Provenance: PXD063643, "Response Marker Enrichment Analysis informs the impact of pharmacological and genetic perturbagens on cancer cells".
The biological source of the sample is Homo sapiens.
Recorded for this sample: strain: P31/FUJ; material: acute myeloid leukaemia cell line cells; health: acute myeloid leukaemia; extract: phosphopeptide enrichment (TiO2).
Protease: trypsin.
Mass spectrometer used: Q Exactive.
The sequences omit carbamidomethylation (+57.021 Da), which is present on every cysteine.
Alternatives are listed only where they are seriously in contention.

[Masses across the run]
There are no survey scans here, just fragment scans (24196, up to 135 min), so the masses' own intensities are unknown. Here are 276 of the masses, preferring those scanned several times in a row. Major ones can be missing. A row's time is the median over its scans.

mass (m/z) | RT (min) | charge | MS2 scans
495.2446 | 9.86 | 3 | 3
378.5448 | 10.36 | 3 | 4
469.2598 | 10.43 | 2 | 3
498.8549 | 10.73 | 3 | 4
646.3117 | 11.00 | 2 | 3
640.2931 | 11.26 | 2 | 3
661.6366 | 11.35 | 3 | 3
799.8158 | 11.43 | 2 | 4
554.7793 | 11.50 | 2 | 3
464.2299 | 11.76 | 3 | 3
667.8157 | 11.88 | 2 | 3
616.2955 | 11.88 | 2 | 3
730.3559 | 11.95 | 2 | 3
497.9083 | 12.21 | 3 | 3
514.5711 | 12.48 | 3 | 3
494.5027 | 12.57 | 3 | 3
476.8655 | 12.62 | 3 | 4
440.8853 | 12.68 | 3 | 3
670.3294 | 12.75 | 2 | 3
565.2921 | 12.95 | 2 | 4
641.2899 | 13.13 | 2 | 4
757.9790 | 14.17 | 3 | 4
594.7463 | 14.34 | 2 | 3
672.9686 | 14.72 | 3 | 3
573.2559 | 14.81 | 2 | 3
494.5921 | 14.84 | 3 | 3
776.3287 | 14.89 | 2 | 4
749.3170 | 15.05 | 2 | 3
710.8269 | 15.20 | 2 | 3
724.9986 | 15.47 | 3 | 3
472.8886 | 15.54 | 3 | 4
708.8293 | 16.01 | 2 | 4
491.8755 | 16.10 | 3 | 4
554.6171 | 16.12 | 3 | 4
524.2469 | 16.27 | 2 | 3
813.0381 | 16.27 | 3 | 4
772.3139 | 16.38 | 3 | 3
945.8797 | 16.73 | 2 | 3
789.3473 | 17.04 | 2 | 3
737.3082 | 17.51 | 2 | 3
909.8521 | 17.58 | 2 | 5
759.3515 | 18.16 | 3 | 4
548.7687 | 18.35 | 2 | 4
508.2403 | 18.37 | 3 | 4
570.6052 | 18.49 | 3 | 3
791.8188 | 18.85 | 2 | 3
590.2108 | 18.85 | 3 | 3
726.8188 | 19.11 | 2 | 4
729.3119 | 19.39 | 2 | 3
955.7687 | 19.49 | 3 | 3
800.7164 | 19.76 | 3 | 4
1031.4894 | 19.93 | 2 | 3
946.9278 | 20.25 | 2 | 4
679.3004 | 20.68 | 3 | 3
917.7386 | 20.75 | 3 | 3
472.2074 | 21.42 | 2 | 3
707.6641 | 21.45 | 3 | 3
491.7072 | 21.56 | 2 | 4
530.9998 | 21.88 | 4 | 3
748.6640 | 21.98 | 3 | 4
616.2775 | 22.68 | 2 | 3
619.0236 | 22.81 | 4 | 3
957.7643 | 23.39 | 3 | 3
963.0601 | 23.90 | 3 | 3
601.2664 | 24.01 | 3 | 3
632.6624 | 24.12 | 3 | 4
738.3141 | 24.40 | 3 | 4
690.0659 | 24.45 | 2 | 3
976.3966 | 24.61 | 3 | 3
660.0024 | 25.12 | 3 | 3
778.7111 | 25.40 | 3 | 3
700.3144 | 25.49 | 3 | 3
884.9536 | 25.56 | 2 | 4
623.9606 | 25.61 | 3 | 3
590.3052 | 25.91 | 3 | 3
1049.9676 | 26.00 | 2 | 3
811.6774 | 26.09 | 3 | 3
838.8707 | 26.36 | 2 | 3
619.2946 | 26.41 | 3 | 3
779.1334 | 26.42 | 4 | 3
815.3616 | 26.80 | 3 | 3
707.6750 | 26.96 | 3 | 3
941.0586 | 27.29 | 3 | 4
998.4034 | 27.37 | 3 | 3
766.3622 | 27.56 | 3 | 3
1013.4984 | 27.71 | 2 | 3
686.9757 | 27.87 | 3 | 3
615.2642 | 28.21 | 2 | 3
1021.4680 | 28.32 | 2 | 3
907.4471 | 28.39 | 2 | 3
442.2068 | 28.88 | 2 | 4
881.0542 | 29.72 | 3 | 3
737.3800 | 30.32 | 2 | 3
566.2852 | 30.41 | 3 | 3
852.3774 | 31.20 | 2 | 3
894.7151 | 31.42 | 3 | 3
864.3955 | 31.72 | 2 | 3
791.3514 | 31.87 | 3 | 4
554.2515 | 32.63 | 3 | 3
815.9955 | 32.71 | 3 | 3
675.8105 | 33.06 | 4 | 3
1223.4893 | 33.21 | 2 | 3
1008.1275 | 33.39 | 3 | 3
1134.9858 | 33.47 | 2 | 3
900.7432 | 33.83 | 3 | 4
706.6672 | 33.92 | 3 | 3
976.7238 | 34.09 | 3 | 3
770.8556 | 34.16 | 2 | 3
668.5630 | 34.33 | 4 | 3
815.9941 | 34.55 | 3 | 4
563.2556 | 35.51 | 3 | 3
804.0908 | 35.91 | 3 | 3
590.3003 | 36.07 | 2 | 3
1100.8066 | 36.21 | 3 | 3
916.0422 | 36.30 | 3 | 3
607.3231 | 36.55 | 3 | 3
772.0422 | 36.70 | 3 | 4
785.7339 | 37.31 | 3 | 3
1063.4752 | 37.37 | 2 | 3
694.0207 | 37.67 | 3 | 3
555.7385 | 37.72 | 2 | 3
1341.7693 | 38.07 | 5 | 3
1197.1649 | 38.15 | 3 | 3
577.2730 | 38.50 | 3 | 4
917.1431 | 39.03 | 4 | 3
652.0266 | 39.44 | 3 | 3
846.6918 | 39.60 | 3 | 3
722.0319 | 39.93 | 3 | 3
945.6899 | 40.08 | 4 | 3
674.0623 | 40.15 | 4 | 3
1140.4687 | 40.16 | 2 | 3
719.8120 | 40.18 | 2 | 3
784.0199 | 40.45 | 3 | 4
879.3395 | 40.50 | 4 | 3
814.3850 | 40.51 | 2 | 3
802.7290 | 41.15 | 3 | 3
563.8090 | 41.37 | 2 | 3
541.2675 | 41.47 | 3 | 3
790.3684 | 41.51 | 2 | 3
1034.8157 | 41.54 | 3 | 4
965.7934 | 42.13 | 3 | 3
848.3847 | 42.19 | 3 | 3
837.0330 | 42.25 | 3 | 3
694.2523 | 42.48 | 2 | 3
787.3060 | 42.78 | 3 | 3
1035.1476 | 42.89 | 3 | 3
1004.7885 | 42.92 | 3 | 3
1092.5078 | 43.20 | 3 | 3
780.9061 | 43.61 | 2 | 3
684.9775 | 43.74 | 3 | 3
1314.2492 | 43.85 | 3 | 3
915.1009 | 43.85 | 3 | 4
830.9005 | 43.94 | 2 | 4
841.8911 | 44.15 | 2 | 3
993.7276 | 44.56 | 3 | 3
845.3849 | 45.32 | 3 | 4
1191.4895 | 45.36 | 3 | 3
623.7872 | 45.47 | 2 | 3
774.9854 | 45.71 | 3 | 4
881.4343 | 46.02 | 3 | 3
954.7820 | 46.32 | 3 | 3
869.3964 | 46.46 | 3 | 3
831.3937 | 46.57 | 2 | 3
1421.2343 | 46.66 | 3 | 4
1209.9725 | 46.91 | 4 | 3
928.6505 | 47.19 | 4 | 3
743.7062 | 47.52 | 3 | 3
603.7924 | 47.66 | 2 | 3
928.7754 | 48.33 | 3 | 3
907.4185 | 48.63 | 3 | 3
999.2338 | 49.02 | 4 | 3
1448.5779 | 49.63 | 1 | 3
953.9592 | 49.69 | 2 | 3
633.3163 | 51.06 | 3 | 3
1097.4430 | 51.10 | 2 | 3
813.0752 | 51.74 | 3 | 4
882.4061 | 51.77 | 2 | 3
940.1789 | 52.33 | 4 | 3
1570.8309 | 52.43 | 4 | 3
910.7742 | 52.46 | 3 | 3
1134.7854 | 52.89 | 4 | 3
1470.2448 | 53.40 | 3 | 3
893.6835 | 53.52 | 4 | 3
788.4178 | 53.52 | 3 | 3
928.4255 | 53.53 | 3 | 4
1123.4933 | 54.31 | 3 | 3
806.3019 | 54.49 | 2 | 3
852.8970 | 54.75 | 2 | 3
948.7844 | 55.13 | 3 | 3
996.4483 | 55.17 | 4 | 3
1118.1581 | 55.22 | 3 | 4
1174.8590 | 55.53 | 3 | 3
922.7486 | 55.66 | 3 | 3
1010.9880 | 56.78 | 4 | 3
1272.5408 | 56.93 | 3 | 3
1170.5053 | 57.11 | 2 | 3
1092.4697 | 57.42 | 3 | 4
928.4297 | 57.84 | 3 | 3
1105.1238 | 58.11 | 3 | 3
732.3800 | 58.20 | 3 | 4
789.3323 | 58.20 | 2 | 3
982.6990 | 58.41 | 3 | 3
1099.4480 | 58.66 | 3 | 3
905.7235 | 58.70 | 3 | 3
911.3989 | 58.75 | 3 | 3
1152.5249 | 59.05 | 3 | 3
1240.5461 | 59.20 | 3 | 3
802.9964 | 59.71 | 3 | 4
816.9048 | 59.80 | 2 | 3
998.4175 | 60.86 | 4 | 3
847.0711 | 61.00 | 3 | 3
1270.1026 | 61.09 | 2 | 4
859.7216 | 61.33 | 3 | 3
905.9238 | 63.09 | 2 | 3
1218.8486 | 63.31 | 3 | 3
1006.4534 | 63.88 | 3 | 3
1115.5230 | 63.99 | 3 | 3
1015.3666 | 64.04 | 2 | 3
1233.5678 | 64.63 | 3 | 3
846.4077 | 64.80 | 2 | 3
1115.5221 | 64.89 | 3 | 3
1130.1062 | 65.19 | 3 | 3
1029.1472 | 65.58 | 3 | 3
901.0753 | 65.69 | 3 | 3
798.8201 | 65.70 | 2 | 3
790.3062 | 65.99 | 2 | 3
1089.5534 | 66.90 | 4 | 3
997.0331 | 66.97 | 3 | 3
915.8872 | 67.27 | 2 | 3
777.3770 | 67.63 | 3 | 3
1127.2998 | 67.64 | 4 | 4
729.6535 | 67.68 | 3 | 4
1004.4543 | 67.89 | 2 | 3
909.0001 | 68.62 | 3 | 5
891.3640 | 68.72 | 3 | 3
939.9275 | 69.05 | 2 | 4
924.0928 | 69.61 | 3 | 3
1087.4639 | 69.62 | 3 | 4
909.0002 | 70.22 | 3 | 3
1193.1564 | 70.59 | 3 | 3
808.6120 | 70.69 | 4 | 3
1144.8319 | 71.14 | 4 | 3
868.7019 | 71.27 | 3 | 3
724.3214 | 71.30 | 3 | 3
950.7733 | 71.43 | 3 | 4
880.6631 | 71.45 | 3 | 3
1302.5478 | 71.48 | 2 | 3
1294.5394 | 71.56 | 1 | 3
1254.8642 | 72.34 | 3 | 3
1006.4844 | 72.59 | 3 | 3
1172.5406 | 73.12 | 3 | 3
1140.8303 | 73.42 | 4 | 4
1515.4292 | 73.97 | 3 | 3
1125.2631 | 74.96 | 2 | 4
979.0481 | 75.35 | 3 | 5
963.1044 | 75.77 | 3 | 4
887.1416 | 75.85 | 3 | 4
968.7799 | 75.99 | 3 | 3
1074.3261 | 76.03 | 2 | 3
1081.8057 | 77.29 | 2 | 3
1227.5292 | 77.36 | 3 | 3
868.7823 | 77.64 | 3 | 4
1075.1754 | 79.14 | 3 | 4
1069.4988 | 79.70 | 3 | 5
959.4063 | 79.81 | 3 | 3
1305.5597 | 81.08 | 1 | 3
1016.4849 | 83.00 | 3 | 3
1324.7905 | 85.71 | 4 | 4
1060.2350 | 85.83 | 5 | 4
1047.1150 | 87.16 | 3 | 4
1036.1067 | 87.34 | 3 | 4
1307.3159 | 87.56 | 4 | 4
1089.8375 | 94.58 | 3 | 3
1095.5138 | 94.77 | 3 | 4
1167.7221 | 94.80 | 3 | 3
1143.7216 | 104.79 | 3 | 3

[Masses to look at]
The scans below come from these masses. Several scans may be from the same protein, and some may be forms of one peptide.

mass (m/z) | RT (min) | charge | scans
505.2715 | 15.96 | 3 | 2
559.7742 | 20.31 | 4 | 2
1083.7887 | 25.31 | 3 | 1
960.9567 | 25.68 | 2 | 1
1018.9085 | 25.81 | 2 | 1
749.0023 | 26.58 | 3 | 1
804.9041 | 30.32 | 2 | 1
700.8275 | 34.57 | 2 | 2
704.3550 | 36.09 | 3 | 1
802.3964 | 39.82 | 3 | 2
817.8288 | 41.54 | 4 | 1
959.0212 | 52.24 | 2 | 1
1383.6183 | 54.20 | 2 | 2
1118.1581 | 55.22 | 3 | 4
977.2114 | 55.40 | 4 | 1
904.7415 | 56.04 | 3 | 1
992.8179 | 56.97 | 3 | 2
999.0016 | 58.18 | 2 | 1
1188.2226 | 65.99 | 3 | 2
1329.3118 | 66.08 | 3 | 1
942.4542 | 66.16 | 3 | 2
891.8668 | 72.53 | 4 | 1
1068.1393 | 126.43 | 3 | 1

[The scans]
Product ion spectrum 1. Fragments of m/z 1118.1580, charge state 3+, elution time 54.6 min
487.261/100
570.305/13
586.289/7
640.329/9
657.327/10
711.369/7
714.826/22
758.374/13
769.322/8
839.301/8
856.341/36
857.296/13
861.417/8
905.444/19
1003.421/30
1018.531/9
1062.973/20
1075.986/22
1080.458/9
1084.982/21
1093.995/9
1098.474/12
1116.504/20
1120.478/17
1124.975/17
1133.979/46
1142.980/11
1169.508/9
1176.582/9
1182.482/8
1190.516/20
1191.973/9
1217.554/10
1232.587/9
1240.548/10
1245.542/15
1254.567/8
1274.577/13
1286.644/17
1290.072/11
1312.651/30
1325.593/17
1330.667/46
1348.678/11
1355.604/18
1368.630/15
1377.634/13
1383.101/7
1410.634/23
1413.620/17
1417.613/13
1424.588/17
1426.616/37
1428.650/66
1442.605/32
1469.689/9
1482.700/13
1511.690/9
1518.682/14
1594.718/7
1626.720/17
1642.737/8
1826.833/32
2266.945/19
Proposed peptide: TVAISDAAQLPHDYCTT(+79.97)PGGTLFSTT(+79.97)PGGTR
Conf.: moderate, 80%
Other possibilities: anything else [very low, 20%]
Annotated peaks: 487.261 is y5 | 769.322 is y7 | 1003.421 is y9 | 1116.504 is y10 | 1217.554 is y11 | 1274.577 is y12 | 1428.650 is y14 | 714.826 is y14 2+ | 1191.973 is y21 2+ | 1642.737 is b15 | 758.374 is y8-H3PO4 | 905.444 is y9-H3PO4 | 1018.531 is y10-H3PO4 | 1330.667 is y14-H3PO4 | 1410.634 is y14-H2O | 1511.690 is y15-H3PO4 | 1142.980 is y21-H3PO4 2+ | 640.329 is b7-H2O | 711.369 is b8-H2O | 1826.833 is b17-H3PO4 | 1240.548 is b23-NH3 2+ | 1424.588 is b26-H2O 2+

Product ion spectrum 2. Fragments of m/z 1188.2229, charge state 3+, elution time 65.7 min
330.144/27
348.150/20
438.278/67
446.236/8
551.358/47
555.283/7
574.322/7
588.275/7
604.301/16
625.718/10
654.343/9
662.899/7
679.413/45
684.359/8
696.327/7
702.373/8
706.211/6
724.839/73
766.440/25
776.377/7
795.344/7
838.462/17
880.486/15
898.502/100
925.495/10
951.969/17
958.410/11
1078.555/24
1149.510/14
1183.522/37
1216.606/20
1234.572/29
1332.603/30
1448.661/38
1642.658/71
Proposed peptide: TLENPVLASPPKEDEDGAS(+79.97)EENYVPVQLLQSN
Conf.: low, 55%
Other possibilities: TLENPVLAS(+79.97)PPKEDEDGASEENYVPVQLLQSN [very low, 20%]; TLENPVLASPPKEDEDGASEENY(+79.97)VPVQLLQSN [very low, 10%]
Annotated peaks for the leading candidate: 348.150 is y3 | 574.322 is y5 | 702.373 is y6 | 898.502 is y8 | 555.283 is b5 | 654.343 is b6 | 838.462 is b8 | 925.495 is b9 | 330.144 is y3-H2O | 684.359 is y6-H2O | 880.486 is y8-H2O | 1234.572 is b23-H3PO4 2+ | 1332.603 is b25-H3PO4 2+ | 679.413 is int. PVQLLQ

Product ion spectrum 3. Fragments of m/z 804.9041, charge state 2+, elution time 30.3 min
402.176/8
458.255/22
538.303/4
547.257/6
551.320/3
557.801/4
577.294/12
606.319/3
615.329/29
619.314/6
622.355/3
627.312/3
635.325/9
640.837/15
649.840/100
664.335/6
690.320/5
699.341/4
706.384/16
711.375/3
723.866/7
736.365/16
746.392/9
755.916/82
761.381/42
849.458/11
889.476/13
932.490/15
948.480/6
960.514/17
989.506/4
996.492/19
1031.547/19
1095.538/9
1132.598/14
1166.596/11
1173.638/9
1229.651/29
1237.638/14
Proposed peptide: VLS(+79.97)PTAAKPSPFEGK
Conf.: very high, 99%
Annotated peaks: 577.294 is y5 | 664.335 is y6 | 761.381 is y7 | 889.476 is y8 | 960.514 is y9 | 1031.547 is y10 | 1132.598 is y11 | 1229.651 is y12 | 615.329 is y12 2+ | 557.801 is y11-H2O 2+ | 606.319 is y12-H2O 2+ | 649.840 is y13-H3PO4 2+ | 690.320 is y13-NH3 2+ | 706.384 is y14-H3PO4 2+ | 551.320 is b6-H3PO4 | 622.355 is b7-H3PO4 | 755.916 is precursor-H3PO4 2+

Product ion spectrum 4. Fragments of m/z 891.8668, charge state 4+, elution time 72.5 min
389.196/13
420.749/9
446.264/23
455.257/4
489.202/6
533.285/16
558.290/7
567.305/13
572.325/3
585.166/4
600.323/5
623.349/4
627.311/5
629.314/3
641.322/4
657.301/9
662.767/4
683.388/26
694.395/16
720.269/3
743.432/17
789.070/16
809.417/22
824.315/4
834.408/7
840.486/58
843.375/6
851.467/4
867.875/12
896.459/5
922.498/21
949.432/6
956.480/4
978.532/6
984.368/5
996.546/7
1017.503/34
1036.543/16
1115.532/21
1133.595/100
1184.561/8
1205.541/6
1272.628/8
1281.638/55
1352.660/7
Proposed peptide: VDYS(+79.97)VWDHIEVS(+79.97)DDEDETHPNIDTASLFR
Conf.: very low, 25%
Other possibilities: VDY(+79.97)SVWDHIEVS(+79.97)DDEDETHPNIDTASLFR [very low, 10%]; VDYS(+79.97)VWDHIEVSDDEDET(+79.97)HPNIDTASLFR [very low, 10%]; anything else [low, 55%]
Annotated peaks for the leading candidate: 694.395 is y6 | 809.417 is y7 | 922.498 is y8 | 1036.543 is y9 | 1133.595 is y10 | 567.305 is y10 2+ | 662.767 is b10 2+

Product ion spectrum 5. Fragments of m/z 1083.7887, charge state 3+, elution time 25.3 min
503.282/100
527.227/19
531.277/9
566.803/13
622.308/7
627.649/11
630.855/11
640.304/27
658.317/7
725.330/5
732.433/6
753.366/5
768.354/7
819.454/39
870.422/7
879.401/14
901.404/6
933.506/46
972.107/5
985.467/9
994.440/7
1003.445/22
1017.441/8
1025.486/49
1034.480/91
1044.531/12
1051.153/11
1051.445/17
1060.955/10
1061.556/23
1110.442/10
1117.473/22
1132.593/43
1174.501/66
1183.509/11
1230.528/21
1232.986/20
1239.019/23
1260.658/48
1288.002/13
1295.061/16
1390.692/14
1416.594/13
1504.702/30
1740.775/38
Proposed peptide: GTGSGGQLQDLDCSS(+79.97)SDDEGAAQNSTKPSATK
Conf.: very low, 30%
Other possibilities: GTGSGGQLQDLDCS(+79.97)SSDDEGAAQNSTKPSATK [very low, 30%]; GTGSGGQLQDLDCSSS(+79.97)DDEGAAQNSTKPSATK [very low, 25%]
Annotated peaks for the leading candidate: 503.282 is y5 | 732.433 is y7 | 819.454 is y8 | 933.506 is y9 | 1061.556 is y10 | 531.277 is y10 2+ | 1132.593 is y11 | 566.803 is y11 2+ | 1260.658 is y13 | 1504.702 is y15 | 658.317 is b8 | 901.404 is b10 | 1044.531 is y10-NH3 | 622.308 is y13-NH3 2+ | 1183.509 is y23-H3PO4 2+ | 1288.002 is y24-NH3 2+ | 527.227 is b7-H2O | 640.304 is b8-H2O | 768.354 is b9-H2O

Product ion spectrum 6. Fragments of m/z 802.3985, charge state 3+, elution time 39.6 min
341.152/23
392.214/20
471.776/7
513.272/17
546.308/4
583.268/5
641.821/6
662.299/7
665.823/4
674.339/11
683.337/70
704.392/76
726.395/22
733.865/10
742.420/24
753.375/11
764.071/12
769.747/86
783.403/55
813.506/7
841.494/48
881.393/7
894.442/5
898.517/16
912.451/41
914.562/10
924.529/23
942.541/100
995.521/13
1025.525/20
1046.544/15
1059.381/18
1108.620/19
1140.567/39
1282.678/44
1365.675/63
Proposed peptide: FLREPVVTPQDLEGPGRAES(+79.97)K
Conf.: very high, 99%
Annotated peaks: 881.393 is y8 | 753.375 is y20 3+ | 546.308 is b4 | 742.420 is b6 | 841.494 is b7 | 942.541 is b8 | 471.776 is b8 2+ | 1282.678 is b11 | 1046.544 is b19 2+ | 726.395 is y7-H3PO4 | 783.403 is y8-H3PO4 | 392.214 is y8-H3PO4 2+ | 912.451 is y9-H3PO4 | 1025.525 is y10-H3PO4 | 513.272 is y10-H3PO4 2+ | 1140.567 is y11-H3PO4 | 1365.675 is y13-H3PO4 | 683.337 is y13-H3PO4 2+ | 733.865 is y14-H3PO4 2+ | 924.529 is b8-H2O | 769.747 is precursor-H3PO4 3+

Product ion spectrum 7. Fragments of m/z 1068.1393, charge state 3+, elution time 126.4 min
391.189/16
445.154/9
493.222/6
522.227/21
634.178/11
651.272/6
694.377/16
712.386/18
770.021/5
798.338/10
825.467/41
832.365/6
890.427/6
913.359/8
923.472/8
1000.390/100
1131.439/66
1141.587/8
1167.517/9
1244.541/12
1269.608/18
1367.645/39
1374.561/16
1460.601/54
Proposed peptide: T(+79.97)LSVESLIDEAEVIYSELMSDFEMDEK
Conf.: low, 40%
Other possibilities: TLSVES(+79.97)LIDEAEVIYSELMSDFEMDEK [very low, 30%]; TLS(+79.97)VESLIDEAEVIYSELMSDFEMDEK [very low, 25%]
Annotated peaks for the leading candidate: 391.189 is y3 | 522.227 is y4 | 651.272 is y5 | 798.338 is y6 | 913.359 is y7 | 1000.390 is y8 | 1131.439 is y9 | 1244.541 is y10 | 1460.601 is y12 | 923.472 is b8 | 1167.517 is b10 | 712.386 is b7-H3PO4 | 825.467 is b8-H3PO4 | 1269.608 is b12-H3PO4

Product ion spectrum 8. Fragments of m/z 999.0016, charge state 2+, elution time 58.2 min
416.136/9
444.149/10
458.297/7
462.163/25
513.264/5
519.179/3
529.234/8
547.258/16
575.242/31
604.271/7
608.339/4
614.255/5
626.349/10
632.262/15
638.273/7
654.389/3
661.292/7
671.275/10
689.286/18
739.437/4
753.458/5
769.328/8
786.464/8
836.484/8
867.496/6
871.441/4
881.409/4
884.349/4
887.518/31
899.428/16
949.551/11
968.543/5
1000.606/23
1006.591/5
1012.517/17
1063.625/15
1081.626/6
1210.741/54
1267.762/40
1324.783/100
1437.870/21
Proposed peptide: GS(+79.97)YGDLGGPIITTQVTIPK
Conf.: high, 90%
Annotated peaks: 458.297 is y4 | 786.464 is y7 | 887.518 is y8 | 1000.606 is y9 | 1210.741 is y11 | 1267.762 is y12 | 1324.783 is y13 | 1437.870 is y14 | 462.163 is b5-H3PO4 | 575.242 is b6-H3PO4 | 632.262 is b7-H3PO4 | 689.286 is b8-H3PO4 | 899.428 is b10-H3PO4 | 1012.517 is b11-H3PO4

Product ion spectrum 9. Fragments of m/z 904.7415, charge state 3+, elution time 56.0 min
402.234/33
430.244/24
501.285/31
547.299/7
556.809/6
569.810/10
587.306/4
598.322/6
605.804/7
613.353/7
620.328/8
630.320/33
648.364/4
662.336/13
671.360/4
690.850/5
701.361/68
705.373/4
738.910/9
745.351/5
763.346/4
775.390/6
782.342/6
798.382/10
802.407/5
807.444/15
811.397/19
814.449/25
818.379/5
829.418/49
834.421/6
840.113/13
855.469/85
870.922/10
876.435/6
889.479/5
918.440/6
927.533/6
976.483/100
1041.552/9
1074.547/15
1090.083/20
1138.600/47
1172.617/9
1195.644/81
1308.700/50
Proposed peptide: S(+79.97)NSAPLIHGLSDTS(+79.97)PVFQAEAPSAR
Conf.: very low, 30%
Other possibilities: SNS(+79.97)APLIHGLSDTS(+79.97)PVFQAEAPSAR [very low, 20%]; S(+79.97)NSAPLIHGLSDT(+79.97)SPVFQAEAPSAR [very low, 10%]; S(+79.97)NSAPLIHGLS(+79.97)DTSPVFQAEAPSAR [very low, 5%]; anything else [very low, 35%]
Annotated peaks for the leading candidate: 430.244 is y4 | 501.285 is y5 | 630.320 is y6 | 701.361 is y7 | 829.418 is y8 | 976.483 is y9 | 1172.617 is y11 | 763.346 is b7 | 811.397 is y8-H2O | 802.407 is b8-H3PO4

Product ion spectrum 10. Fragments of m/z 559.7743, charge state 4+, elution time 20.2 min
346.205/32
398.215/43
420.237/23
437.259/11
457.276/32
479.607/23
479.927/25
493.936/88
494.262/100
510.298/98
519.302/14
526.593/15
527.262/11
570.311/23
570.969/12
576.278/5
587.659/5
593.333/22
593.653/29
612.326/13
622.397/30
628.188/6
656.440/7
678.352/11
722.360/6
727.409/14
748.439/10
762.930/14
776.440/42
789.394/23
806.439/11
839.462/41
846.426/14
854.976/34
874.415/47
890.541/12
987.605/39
Proposed peptide: SESGS(+79.97)PSAGGHSKPPHSPLVLK
Conf.: low, 45%
Other possibilities: S(+79.97)ESGSPSAGGHSKPPHSPLVLK [very low, 25%]; SES(+79.97)GSPSAGGHSKPPHSPLVLK [very low, 15%]; anything else [very low, 15%]
Annotated peaks for the leading candidate: 656.440 is y6 | 890.541 is y8 | 987.605 is y9 | 727.409 is y14 2+ | 762.930 is y15 2+ | 806.439 is y16 2+ | 854.976 is y17 2+ | 570.311 is y17 3+ | 437.259 is y8-NH3 2+

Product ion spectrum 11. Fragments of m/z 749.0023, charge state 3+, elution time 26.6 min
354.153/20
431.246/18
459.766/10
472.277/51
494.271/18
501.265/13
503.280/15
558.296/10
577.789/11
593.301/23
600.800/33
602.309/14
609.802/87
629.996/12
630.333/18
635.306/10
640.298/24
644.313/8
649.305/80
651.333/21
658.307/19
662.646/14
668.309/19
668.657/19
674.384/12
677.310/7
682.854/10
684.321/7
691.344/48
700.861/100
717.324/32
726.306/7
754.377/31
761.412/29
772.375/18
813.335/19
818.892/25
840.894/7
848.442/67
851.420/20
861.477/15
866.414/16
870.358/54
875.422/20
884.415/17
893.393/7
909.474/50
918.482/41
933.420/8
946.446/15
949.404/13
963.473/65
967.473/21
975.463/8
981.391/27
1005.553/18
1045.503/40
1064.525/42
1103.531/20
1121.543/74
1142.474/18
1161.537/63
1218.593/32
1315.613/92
Proposed peptide: GSS(+79.97)PSIRPIQGSQGSSS(+79.97)PVEK
Conf.: moderate, 75%
Other possibilities: GSS(+79.97)PSIRPIQGSQGSS(+79.97)SPVEK [very low, 10%]; GS(+79.97)SPSIRPIQGSQGSSS(+79.97)PVEK [very low, 10%]
Annotated peaks for the leading candidate: 472.277 is y4 | 726.306 is y6 | 813.335 is y7 | 870.358 is y8 | 1142.474 is y11 | 818.892 is y15 2+ | 875.422 is y16 2+ | 967.473 is y18 2+ | 975.463 is b9 | 1103.531 is b10 | 772.375 is y8-H3PO4 | 981.391 is y9-NH3 | 866.414 is y16-H2O 2+ | 918.482 is y18-H3PO4 2+ | 1045.503 is y20-H3PO4 2+ | 1005.553 is b10-H3PO4 | 503.280 is b10-H3PO4 2+

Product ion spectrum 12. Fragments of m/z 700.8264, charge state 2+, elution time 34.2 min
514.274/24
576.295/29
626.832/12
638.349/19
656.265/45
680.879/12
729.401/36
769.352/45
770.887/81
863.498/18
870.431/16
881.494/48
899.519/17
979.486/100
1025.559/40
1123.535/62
Proposed peptide: NYGSPLISGST(+79.97)PK
Conf.: low, 45%
Other possibilities: NYGSPLISGS(+79.97)TPK [very low, 30%]; NYGSPLIS(+79.97)GSTPK [very low, 15%]
Annotated peaks for the leading candidate: 656.265 is y6 | 769.352 is y7 | 979.486 is y9 | 1123.535 is y11 | 881.494 is y9-H3PO4 | 1025.559 is y11-H3PO4

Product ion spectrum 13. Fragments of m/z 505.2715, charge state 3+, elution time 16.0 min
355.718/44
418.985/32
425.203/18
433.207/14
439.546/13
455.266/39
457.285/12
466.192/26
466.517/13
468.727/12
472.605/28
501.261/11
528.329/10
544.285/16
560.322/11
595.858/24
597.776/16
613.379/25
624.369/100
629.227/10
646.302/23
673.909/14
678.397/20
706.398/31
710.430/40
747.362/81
Proposed peptide: S(+79.97)VGQRPVPGVGRPK
Conf.: high, 90%
Annotated peaks: 457.285 is y4 | 613.379 is y6 | 710.430 is y7 | 355.718 is y7 2+ | 595.858 is y11 2+ | 624.369 is y12 2+ | 673.909 is y13 2+ | 706.398 is b7-H3PO4

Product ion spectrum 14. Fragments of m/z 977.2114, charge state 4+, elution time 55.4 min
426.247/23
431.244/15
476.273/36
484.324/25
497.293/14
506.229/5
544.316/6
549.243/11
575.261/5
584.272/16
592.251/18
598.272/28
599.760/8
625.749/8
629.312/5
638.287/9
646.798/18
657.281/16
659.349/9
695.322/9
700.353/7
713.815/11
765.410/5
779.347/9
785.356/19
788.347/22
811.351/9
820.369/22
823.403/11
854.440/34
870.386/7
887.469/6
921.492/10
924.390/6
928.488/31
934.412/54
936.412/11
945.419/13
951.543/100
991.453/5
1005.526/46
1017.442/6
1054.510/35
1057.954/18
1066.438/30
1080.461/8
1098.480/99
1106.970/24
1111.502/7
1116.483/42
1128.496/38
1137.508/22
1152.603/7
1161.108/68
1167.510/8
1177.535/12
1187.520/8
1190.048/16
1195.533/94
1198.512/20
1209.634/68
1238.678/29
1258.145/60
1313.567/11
Proposed peptide: SDNSDIRPSGS(+79.97)PPPPTLPAS(+79.97)PSNHVSSLPPFIAPPGR
Conf.: low, 40%
Other possibilities: SDNSDIRPS(+79.97)GSPPPPTLPAS(+79.97)PSNHVSSLPPFIAPPGR [very low, 15%]; SDNSDIRPSGS(+79.97)PPPPTLPASPS(+79.97)NHVSSLPPFIAPPGR [very low, 15%]; SDNSDIRPS(+79.97)GSPPPPTLPASPS(+79.97)NHVSSLPPFIAPPGR [very low, 5%]; anything else [very low, 25%]
Annotated peaks for the leading candidate: 426.247 is y4 | 497.293 is y5 | 951.543 is y9 | 476.273 is y9 2+ | 1238.678 is y12 | 1054.510 is y20 2+ | 788.347 is b7 | 921.492 is y18-H3PO4 2+ | 1005.526 is y20-H3PO4 2+ | 1152.603 is y22-H2O 2+ | 1161.108 is y23-H3PO4 2+ | 1209.634 is y24-H3PO4 2+ | 506.229 is b10-H2O 2+ | 1098.480 is b11-H3PO4 | 1195.533 is b12-H3PO4 | 598.272 is b12-H3PO4 2+ | 646.798 is b13-H3PO4 2+ | 695.322 is b14-H3PO4 2+ | 1106.970 is b21-H2O 2+ | 1167.510 is b23-H3PO4 2+

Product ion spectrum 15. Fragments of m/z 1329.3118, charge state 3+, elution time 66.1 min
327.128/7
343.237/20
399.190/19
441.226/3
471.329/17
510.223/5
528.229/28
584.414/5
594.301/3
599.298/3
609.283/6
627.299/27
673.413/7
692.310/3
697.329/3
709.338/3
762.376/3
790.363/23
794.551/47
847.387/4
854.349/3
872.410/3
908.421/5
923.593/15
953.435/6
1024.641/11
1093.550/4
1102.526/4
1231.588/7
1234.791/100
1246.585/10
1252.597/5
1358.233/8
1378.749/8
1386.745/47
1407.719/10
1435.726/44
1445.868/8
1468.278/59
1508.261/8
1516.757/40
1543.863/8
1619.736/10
Proposed peptide: YYPTAEEVYGPEVETIVQ(+0.98)EEDT(+79.97)QPLTEPIIKPVK
Conf.: moderate, 65%
Other possibilities: YYPTAEEVYGPEVETIVQEEDT(+79.97)QPLTEPIIKPVK as its M+1 isotope [very low, 10%]; YYPTAEEVYGPEVETIVQEEDT(+79.97)Q(+0.98)PLTEPIIKPVK [very low, 5%]; anything else [very low, 20%]
Annotated peaks for the leading candidate: 343.237 is y3 | 471.329 is y4 | 584.414 is y5 | 794.551 is y7 | 923.593 is y8 | 1024.641 is y9 | 1234.791 is y11 | 1543.863 is y13 | 1435.726 is y25 2+ | 327.128 is b2 | 854.349 is b7 | 953.435 is b8 | 673.413 is y12-NH3 2+ | 1445.868 is y13-H3PO4 | 1358.233 is y24-H3PO4 2+ | 1386.745 is y25-H3PO4 2+ | 1468.278 is y26-H3PO4 2+ | 1508.261 is y26-H2O 2+ | 399.190 is int. PTAE | 528.229 is int. PTAEE | 627.299 is int. PTAEEV

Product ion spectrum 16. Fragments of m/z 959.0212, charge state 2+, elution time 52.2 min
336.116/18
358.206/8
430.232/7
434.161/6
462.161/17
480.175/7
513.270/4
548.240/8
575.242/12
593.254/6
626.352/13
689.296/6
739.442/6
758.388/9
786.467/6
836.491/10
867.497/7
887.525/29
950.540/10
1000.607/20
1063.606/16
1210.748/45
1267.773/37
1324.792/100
Relative to scan 8, this peptide measures about 79.96 Da lighter. The peaks in common include scan 8's y7, y8, y9, y11, y12 and y13.
Proposed peptide: GSYGDLGGPIITTQVTIPK
Conf.: high, 90%
Annotated peaks: 786.467 is y7 | 887.525 is y8 | 1000.607 is y9 | 1210.748 is y11 | 1267.773 is y12 | 1324.792 is y13 | 480.175 is b5 | 593.254 is b6 | 462.161 is b5-H2O | 575.242 is b6-H2O | 689.296 is b8-H2O | 430.232 is int. TTQV

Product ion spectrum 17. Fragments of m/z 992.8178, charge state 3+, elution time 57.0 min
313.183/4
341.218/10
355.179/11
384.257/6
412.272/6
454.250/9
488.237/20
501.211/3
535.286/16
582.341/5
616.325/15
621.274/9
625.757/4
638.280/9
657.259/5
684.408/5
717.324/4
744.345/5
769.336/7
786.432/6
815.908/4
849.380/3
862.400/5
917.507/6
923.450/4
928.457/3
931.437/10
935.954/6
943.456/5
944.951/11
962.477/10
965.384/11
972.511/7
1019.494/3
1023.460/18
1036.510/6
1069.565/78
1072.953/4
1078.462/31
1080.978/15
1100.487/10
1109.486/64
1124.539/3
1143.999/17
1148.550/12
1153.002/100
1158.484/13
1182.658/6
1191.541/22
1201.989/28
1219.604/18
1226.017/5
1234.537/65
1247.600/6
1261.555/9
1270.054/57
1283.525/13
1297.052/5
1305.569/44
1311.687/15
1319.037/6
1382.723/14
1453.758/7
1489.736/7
Proposed peptide: FHDTSS(+79.97)PLLISGTSAAELPWAVKPEDK
Conf.: moderate, 65%
Other possibilities: FHDTS(+79.97)SPLLISGTSAAELPWAVKPEDK [very low, 30%]
Annotated peaks for the leading candidate: 488.237 is y4 | 616.325 is y5 | 786.432 is y7 | 972.511 is y8 | 1069.565 is y9 | 535.286 is y9 2+ | 1182.658 is y10 | 1311.687 is y11 | 1382.723 is y12 | 1453.758 is y13 | 501.211 is b4 | 965.384 is b8 | 1078.462 is b9 | 1191.541 is b10 | 657.259 is b6-H3PO4 | 582.341 is int. PWAVK

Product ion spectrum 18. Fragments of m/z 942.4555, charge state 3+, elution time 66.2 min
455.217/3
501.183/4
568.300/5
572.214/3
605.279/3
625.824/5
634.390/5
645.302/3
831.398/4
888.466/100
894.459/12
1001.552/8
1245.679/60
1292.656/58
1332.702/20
Proposed peptide: VSTTTDSPVS(+79.97)PAQAASPFIPLDELSSK
Conf.: very low, 30%
Other possibilities: VSTTTDS(+79.97)PVSPAQAASPFIPLDELSSK [very low, 25%]; anything else [low, 45%]
Annotated peaks for the leading candidate: 888.466 is y8 | 1001.552 is y9 | 1245.679 is y11 | 1332.702 is y12 | 605.279 is b6 | 455.217 is int. PLDE | 568.300 is int. PLDEL

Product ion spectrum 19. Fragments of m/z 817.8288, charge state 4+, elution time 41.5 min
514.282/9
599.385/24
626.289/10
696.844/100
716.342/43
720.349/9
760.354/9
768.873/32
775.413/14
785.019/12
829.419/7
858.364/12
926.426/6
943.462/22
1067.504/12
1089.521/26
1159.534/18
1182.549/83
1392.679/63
Proposed peptide: DS(+79.97)GCYISSGNSDN(+0.98)GKEDLESENLSDMVHK
Conf.: very low, 30%
Other possibilities: DS(+79.97)GCYISSGN(+0.98)SDNGKEDLESENLSDMVHK [very low, 5%]; DSGCYIS(+79.97)SGNSDNGKEDLESENLSDMVHK as its M+1 isotope [very low, 5%]; DS(+79.97)GCYISSGNSDNGKEDLESENLSDMVHK as its M+1 isotope [very low, 5%]; anything else [low, 55%]
Annotated peaks for the leading candidate: 514.282 is y4 | 716.342 is y6 | 829.419 is y7 | 943.462 is y8 | 1159.534 is y10 | 926.426 is y8-NH3

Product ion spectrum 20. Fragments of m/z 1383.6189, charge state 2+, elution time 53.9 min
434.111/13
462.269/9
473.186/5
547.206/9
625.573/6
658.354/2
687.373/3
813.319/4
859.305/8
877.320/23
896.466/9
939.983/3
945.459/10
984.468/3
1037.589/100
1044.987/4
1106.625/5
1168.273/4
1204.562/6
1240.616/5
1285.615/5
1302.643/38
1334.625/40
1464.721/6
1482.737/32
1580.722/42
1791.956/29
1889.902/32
Proposed peptide: (+42.01)-M(+15.99)EDLDQSPLVSSSDS(+79.97)PPRPQPAFK
Conf.: moderate, 80%
Other possibilities: anything else [very low, 20%]
Annotated peaks: 462.269 is y4 | 687.373 is y6 | 1037.589 is y9 | 1580.722 is y14 | 1889.902 is y17 | 945.459 is y17 2+ | 547.206 is b4 | 877.320 is b7 | 1106.625 is y10-H3PO4 | 1482.737 is y14-H3PO4 | 1791.956 is y17-H3PO4 | 896.466 is y17-H3PO4 2+ | 939.983 is y18-H3PO4 2+ | 813.319 is b7-CH4SO | 859.305 is b7-H2O | 1334.625 is precursor-H3PO4 2+ | 473.186 is int. EDLD

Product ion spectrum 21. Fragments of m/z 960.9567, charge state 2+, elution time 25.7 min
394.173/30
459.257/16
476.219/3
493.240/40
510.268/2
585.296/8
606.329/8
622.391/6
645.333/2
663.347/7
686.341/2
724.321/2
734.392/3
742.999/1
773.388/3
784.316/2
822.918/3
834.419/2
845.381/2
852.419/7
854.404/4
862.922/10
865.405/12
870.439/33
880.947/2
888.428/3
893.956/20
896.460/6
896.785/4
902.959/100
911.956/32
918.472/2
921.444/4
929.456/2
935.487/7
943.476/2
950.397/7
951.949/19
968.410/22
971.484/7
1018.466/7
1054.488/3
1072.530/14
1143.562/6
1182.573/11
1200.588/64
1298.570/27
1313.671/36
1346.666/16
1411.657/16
Proposed peptide: QPGQVIGATTPSTGS(+79.97)PTNK
Conf.: high, 90%
Annotated peaks: 459.257 is y4 | 784.316 is y7 | 968.410 is y9 | 1298.570 is y13 | 1411.657 is y14 | 510.268 is b5 | 585.296 is y6-H3PO4 | 686.341 is y7-H3PO4 | 773.388 is y8-H3PO4 | 870.439 is y9-H3PO4 | 950.397 is y9-H2O | 971.484 is y10-H3PO4 | 1072.530 is y11-H3PO4 | 1143.562 is y12-H3PO4 | 1200.588 is y13-H3PO4 | 1313.671 is y14-H3PO4 | 888.428 is y18-NH3 2+ | 394.173 is b4-NH3 | 493.240 is b5-NH3 | 606.329 is b6-NH3 | 663.347 is b7-NH3 | 734.392 is b8-NH3 | 935.487 is b10-H2O | 911.956 is precursor-H3PO4 2+ | 951.949 is precursor-H2O 2+

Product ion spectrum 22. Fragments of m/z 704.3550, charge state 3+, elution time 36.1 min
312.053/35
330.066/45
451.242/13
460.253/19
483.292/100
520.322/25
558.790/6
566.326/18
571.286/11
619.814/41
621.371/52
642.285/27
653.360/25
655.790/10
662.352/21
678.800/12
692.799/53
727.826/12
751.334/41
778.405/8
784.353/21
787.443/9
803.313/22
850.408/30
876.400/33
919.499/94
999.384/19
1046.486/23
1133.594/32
Proposed peptide: LGLHVTPSNVDQVST(+79.97)PPAAK
Conf.: high, 85%
Other possibilities: anything else [very low, 15%]
Annotated peaks: 483.292 is y5 | 751.334 is y7 | 850.408 is y8 | 520.322 is b5 | 621.371 is b6 | 919.499 is b9 | 460.253 is b9 2+ | 1133.594 is b11 | 566.326 is y6-H3PO4 | 653.360 is y7-H3PO4 | 787.443 is b8-H2O | 558.790 is b11-NH3 2+

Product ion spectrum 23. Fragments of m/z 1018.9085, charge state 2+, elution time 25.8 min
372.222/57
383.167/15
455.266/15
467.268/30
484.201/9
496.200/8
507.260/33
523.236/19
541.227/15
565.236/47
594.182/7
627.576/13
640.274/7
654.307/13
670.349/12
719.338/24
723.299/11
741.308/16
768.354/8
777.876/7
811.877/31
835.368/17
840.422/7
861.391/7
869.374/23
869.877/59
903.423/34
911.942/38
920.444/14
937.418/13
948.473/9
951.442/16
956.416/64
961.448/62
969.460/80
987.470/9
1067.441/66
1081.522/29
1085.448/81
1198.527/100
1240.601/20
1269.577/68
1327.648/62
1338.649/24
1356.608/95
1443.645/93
Proposed peptide: AES(+79.97)PESSAIESTQST(+79.97)PQK
Conf.: moderate, 75%
Other possibilities: AES(+79.97)PESSAIESTQS(+79.97)TPQK [very low, 25%]
Annotated peaks for the leading candidate: 372.222 is y3 | 640.274 is y5 | 869.374 is y7 | 956.416 is y8 | 1085.448 is y9 | 1198.527 is y10 | 1269.577 is y11 | 1356.608 is y12 | 1443.645 is y13 | 835.368 is y15 2+ | 594.182 is b5 | 455.266 is y4-H3PO4 | 670.349 is y6-H3PO4 | 987.470 is y9-H3PO4 | 1067.441 is y9-H2O | 869.877 is y16-H3PO4 2+ | 496.200 is b5-H3PO4 | 741.308 is b8-H3PO4

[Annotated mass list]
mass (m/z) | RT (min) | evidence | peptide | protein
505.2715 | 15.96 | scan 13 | S(+79.97)VGQRPVPGVGRPK | MYO1F
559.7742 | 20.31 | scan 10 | SESGS(+79.97)PSAGGHSKPPHSPLVLK (site uncertain) | MYC
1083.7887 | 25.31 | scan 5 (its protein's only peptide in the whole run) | GTGSGGQLQDLDCSS(+79.97)SDDEGAAQNSTKPSATK (site uncertain) | SRPRA (rests on one peptide)
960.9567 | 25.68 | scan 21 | QPGQVIGATTPSTGS(+79.97)PTNK | YEATS2
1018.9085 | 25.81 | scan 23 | AES(+79.97)PESSAIESTQST(+79.97)PQK (site uncertain) | PDS5B
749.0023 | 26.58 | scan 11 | GSS(+79.97)PSIRPIQGSQGSSS(+79.97)PVEK (site uncertain) | BAP1
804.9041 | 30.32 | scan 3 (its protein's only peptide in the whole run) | VLS(+79.97)PTAAKPSPFEGK | PPP1R10 (rests on one peptide)
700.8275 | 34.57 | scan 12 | NYGSPLISGST(+79.97)PK (site uncertain) | MED1
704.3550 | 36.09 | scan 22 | LGLHVTPSNVDQVST(+79.97)PPAAK | BAZ1A
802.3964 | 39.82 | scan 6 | FLREPVVTPQDLEGPGRAES(+79.97)K | MAP1S
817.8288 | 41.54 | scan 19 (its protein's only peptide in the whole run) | DS(+79.97)GCYISSGNSDN(+0.98)GKEDLESENLSDMVHK (only a guess) | SAMSN1, if the peptide is right (rests on one peptide)
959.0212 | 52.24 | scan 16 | GSYGDLGGPIITTQVTIPK | HNRNPK
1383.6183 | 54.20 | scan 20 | (+42.01)-M(+15.99)EDLDQSPLVSSSDS(+79.97)PPRPQPAFK (uncertain) | RTN4, if the peptide is right
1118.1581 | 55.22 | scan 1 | TVAISDAAQLPHDYCTT(+79.97)PGGTLFSTT(+79.97)PGGTR (uncertain) | EIF4EBP2, if the peptide is right
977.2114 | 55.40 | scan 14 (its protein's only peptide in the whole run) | SDNSDIRPSGS(+79.97)PPPPTLPAS(+79.97)PSNHVSSLPPFIAPPGR (only a guess) | KMT2C, if the peptide is right (rests on one peptide)
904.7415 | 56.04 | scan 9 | S(+79.97)NSAPLIHGLSDTS(+79.97)PVFQAEAPSAR (only a guess) | PABIR1, if the peptide is right
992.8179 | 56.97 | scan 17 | FHDTSS(+79.97)PLLISGTSAAELPWAVKPEDK (site uncertain) | EPS15
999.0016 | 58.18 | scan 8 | GS(+79.97)YGDLGGPIITTQVTIPK | HNRNPK
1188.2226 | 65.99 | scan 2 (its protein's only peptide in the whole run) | TLENPVLASPPKEDEDGAS(+79.97)EENYVPVQLLQSN (site uncertain) | TRPV2 (rests on one peptide)
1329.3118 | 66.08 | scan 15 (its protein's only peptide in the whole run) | YYPTAEEVYGPEVETIVQ(+0.98)EEDT(+79.97)QPLTEPIIKPVK (uncertain) | EFTUD2 (rests on one peptide)
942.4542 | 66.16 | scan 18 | VSTTTDSPVS(+79.97)PAQAASPFIPLDELSSK (only a guess) | PABIR1, if the peptide is right
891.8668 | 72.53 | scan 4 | VDYS(+79.97)VWDHIEVS(+79.97)DDEDETHPNIDTASLFR (only a guess) | CDC37, if the peptide is right
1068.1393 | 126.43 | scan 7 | T(+79.97)LSVESLIDEAEVIYSELMSDFEMDEK (site uncertain) | ARHGEF2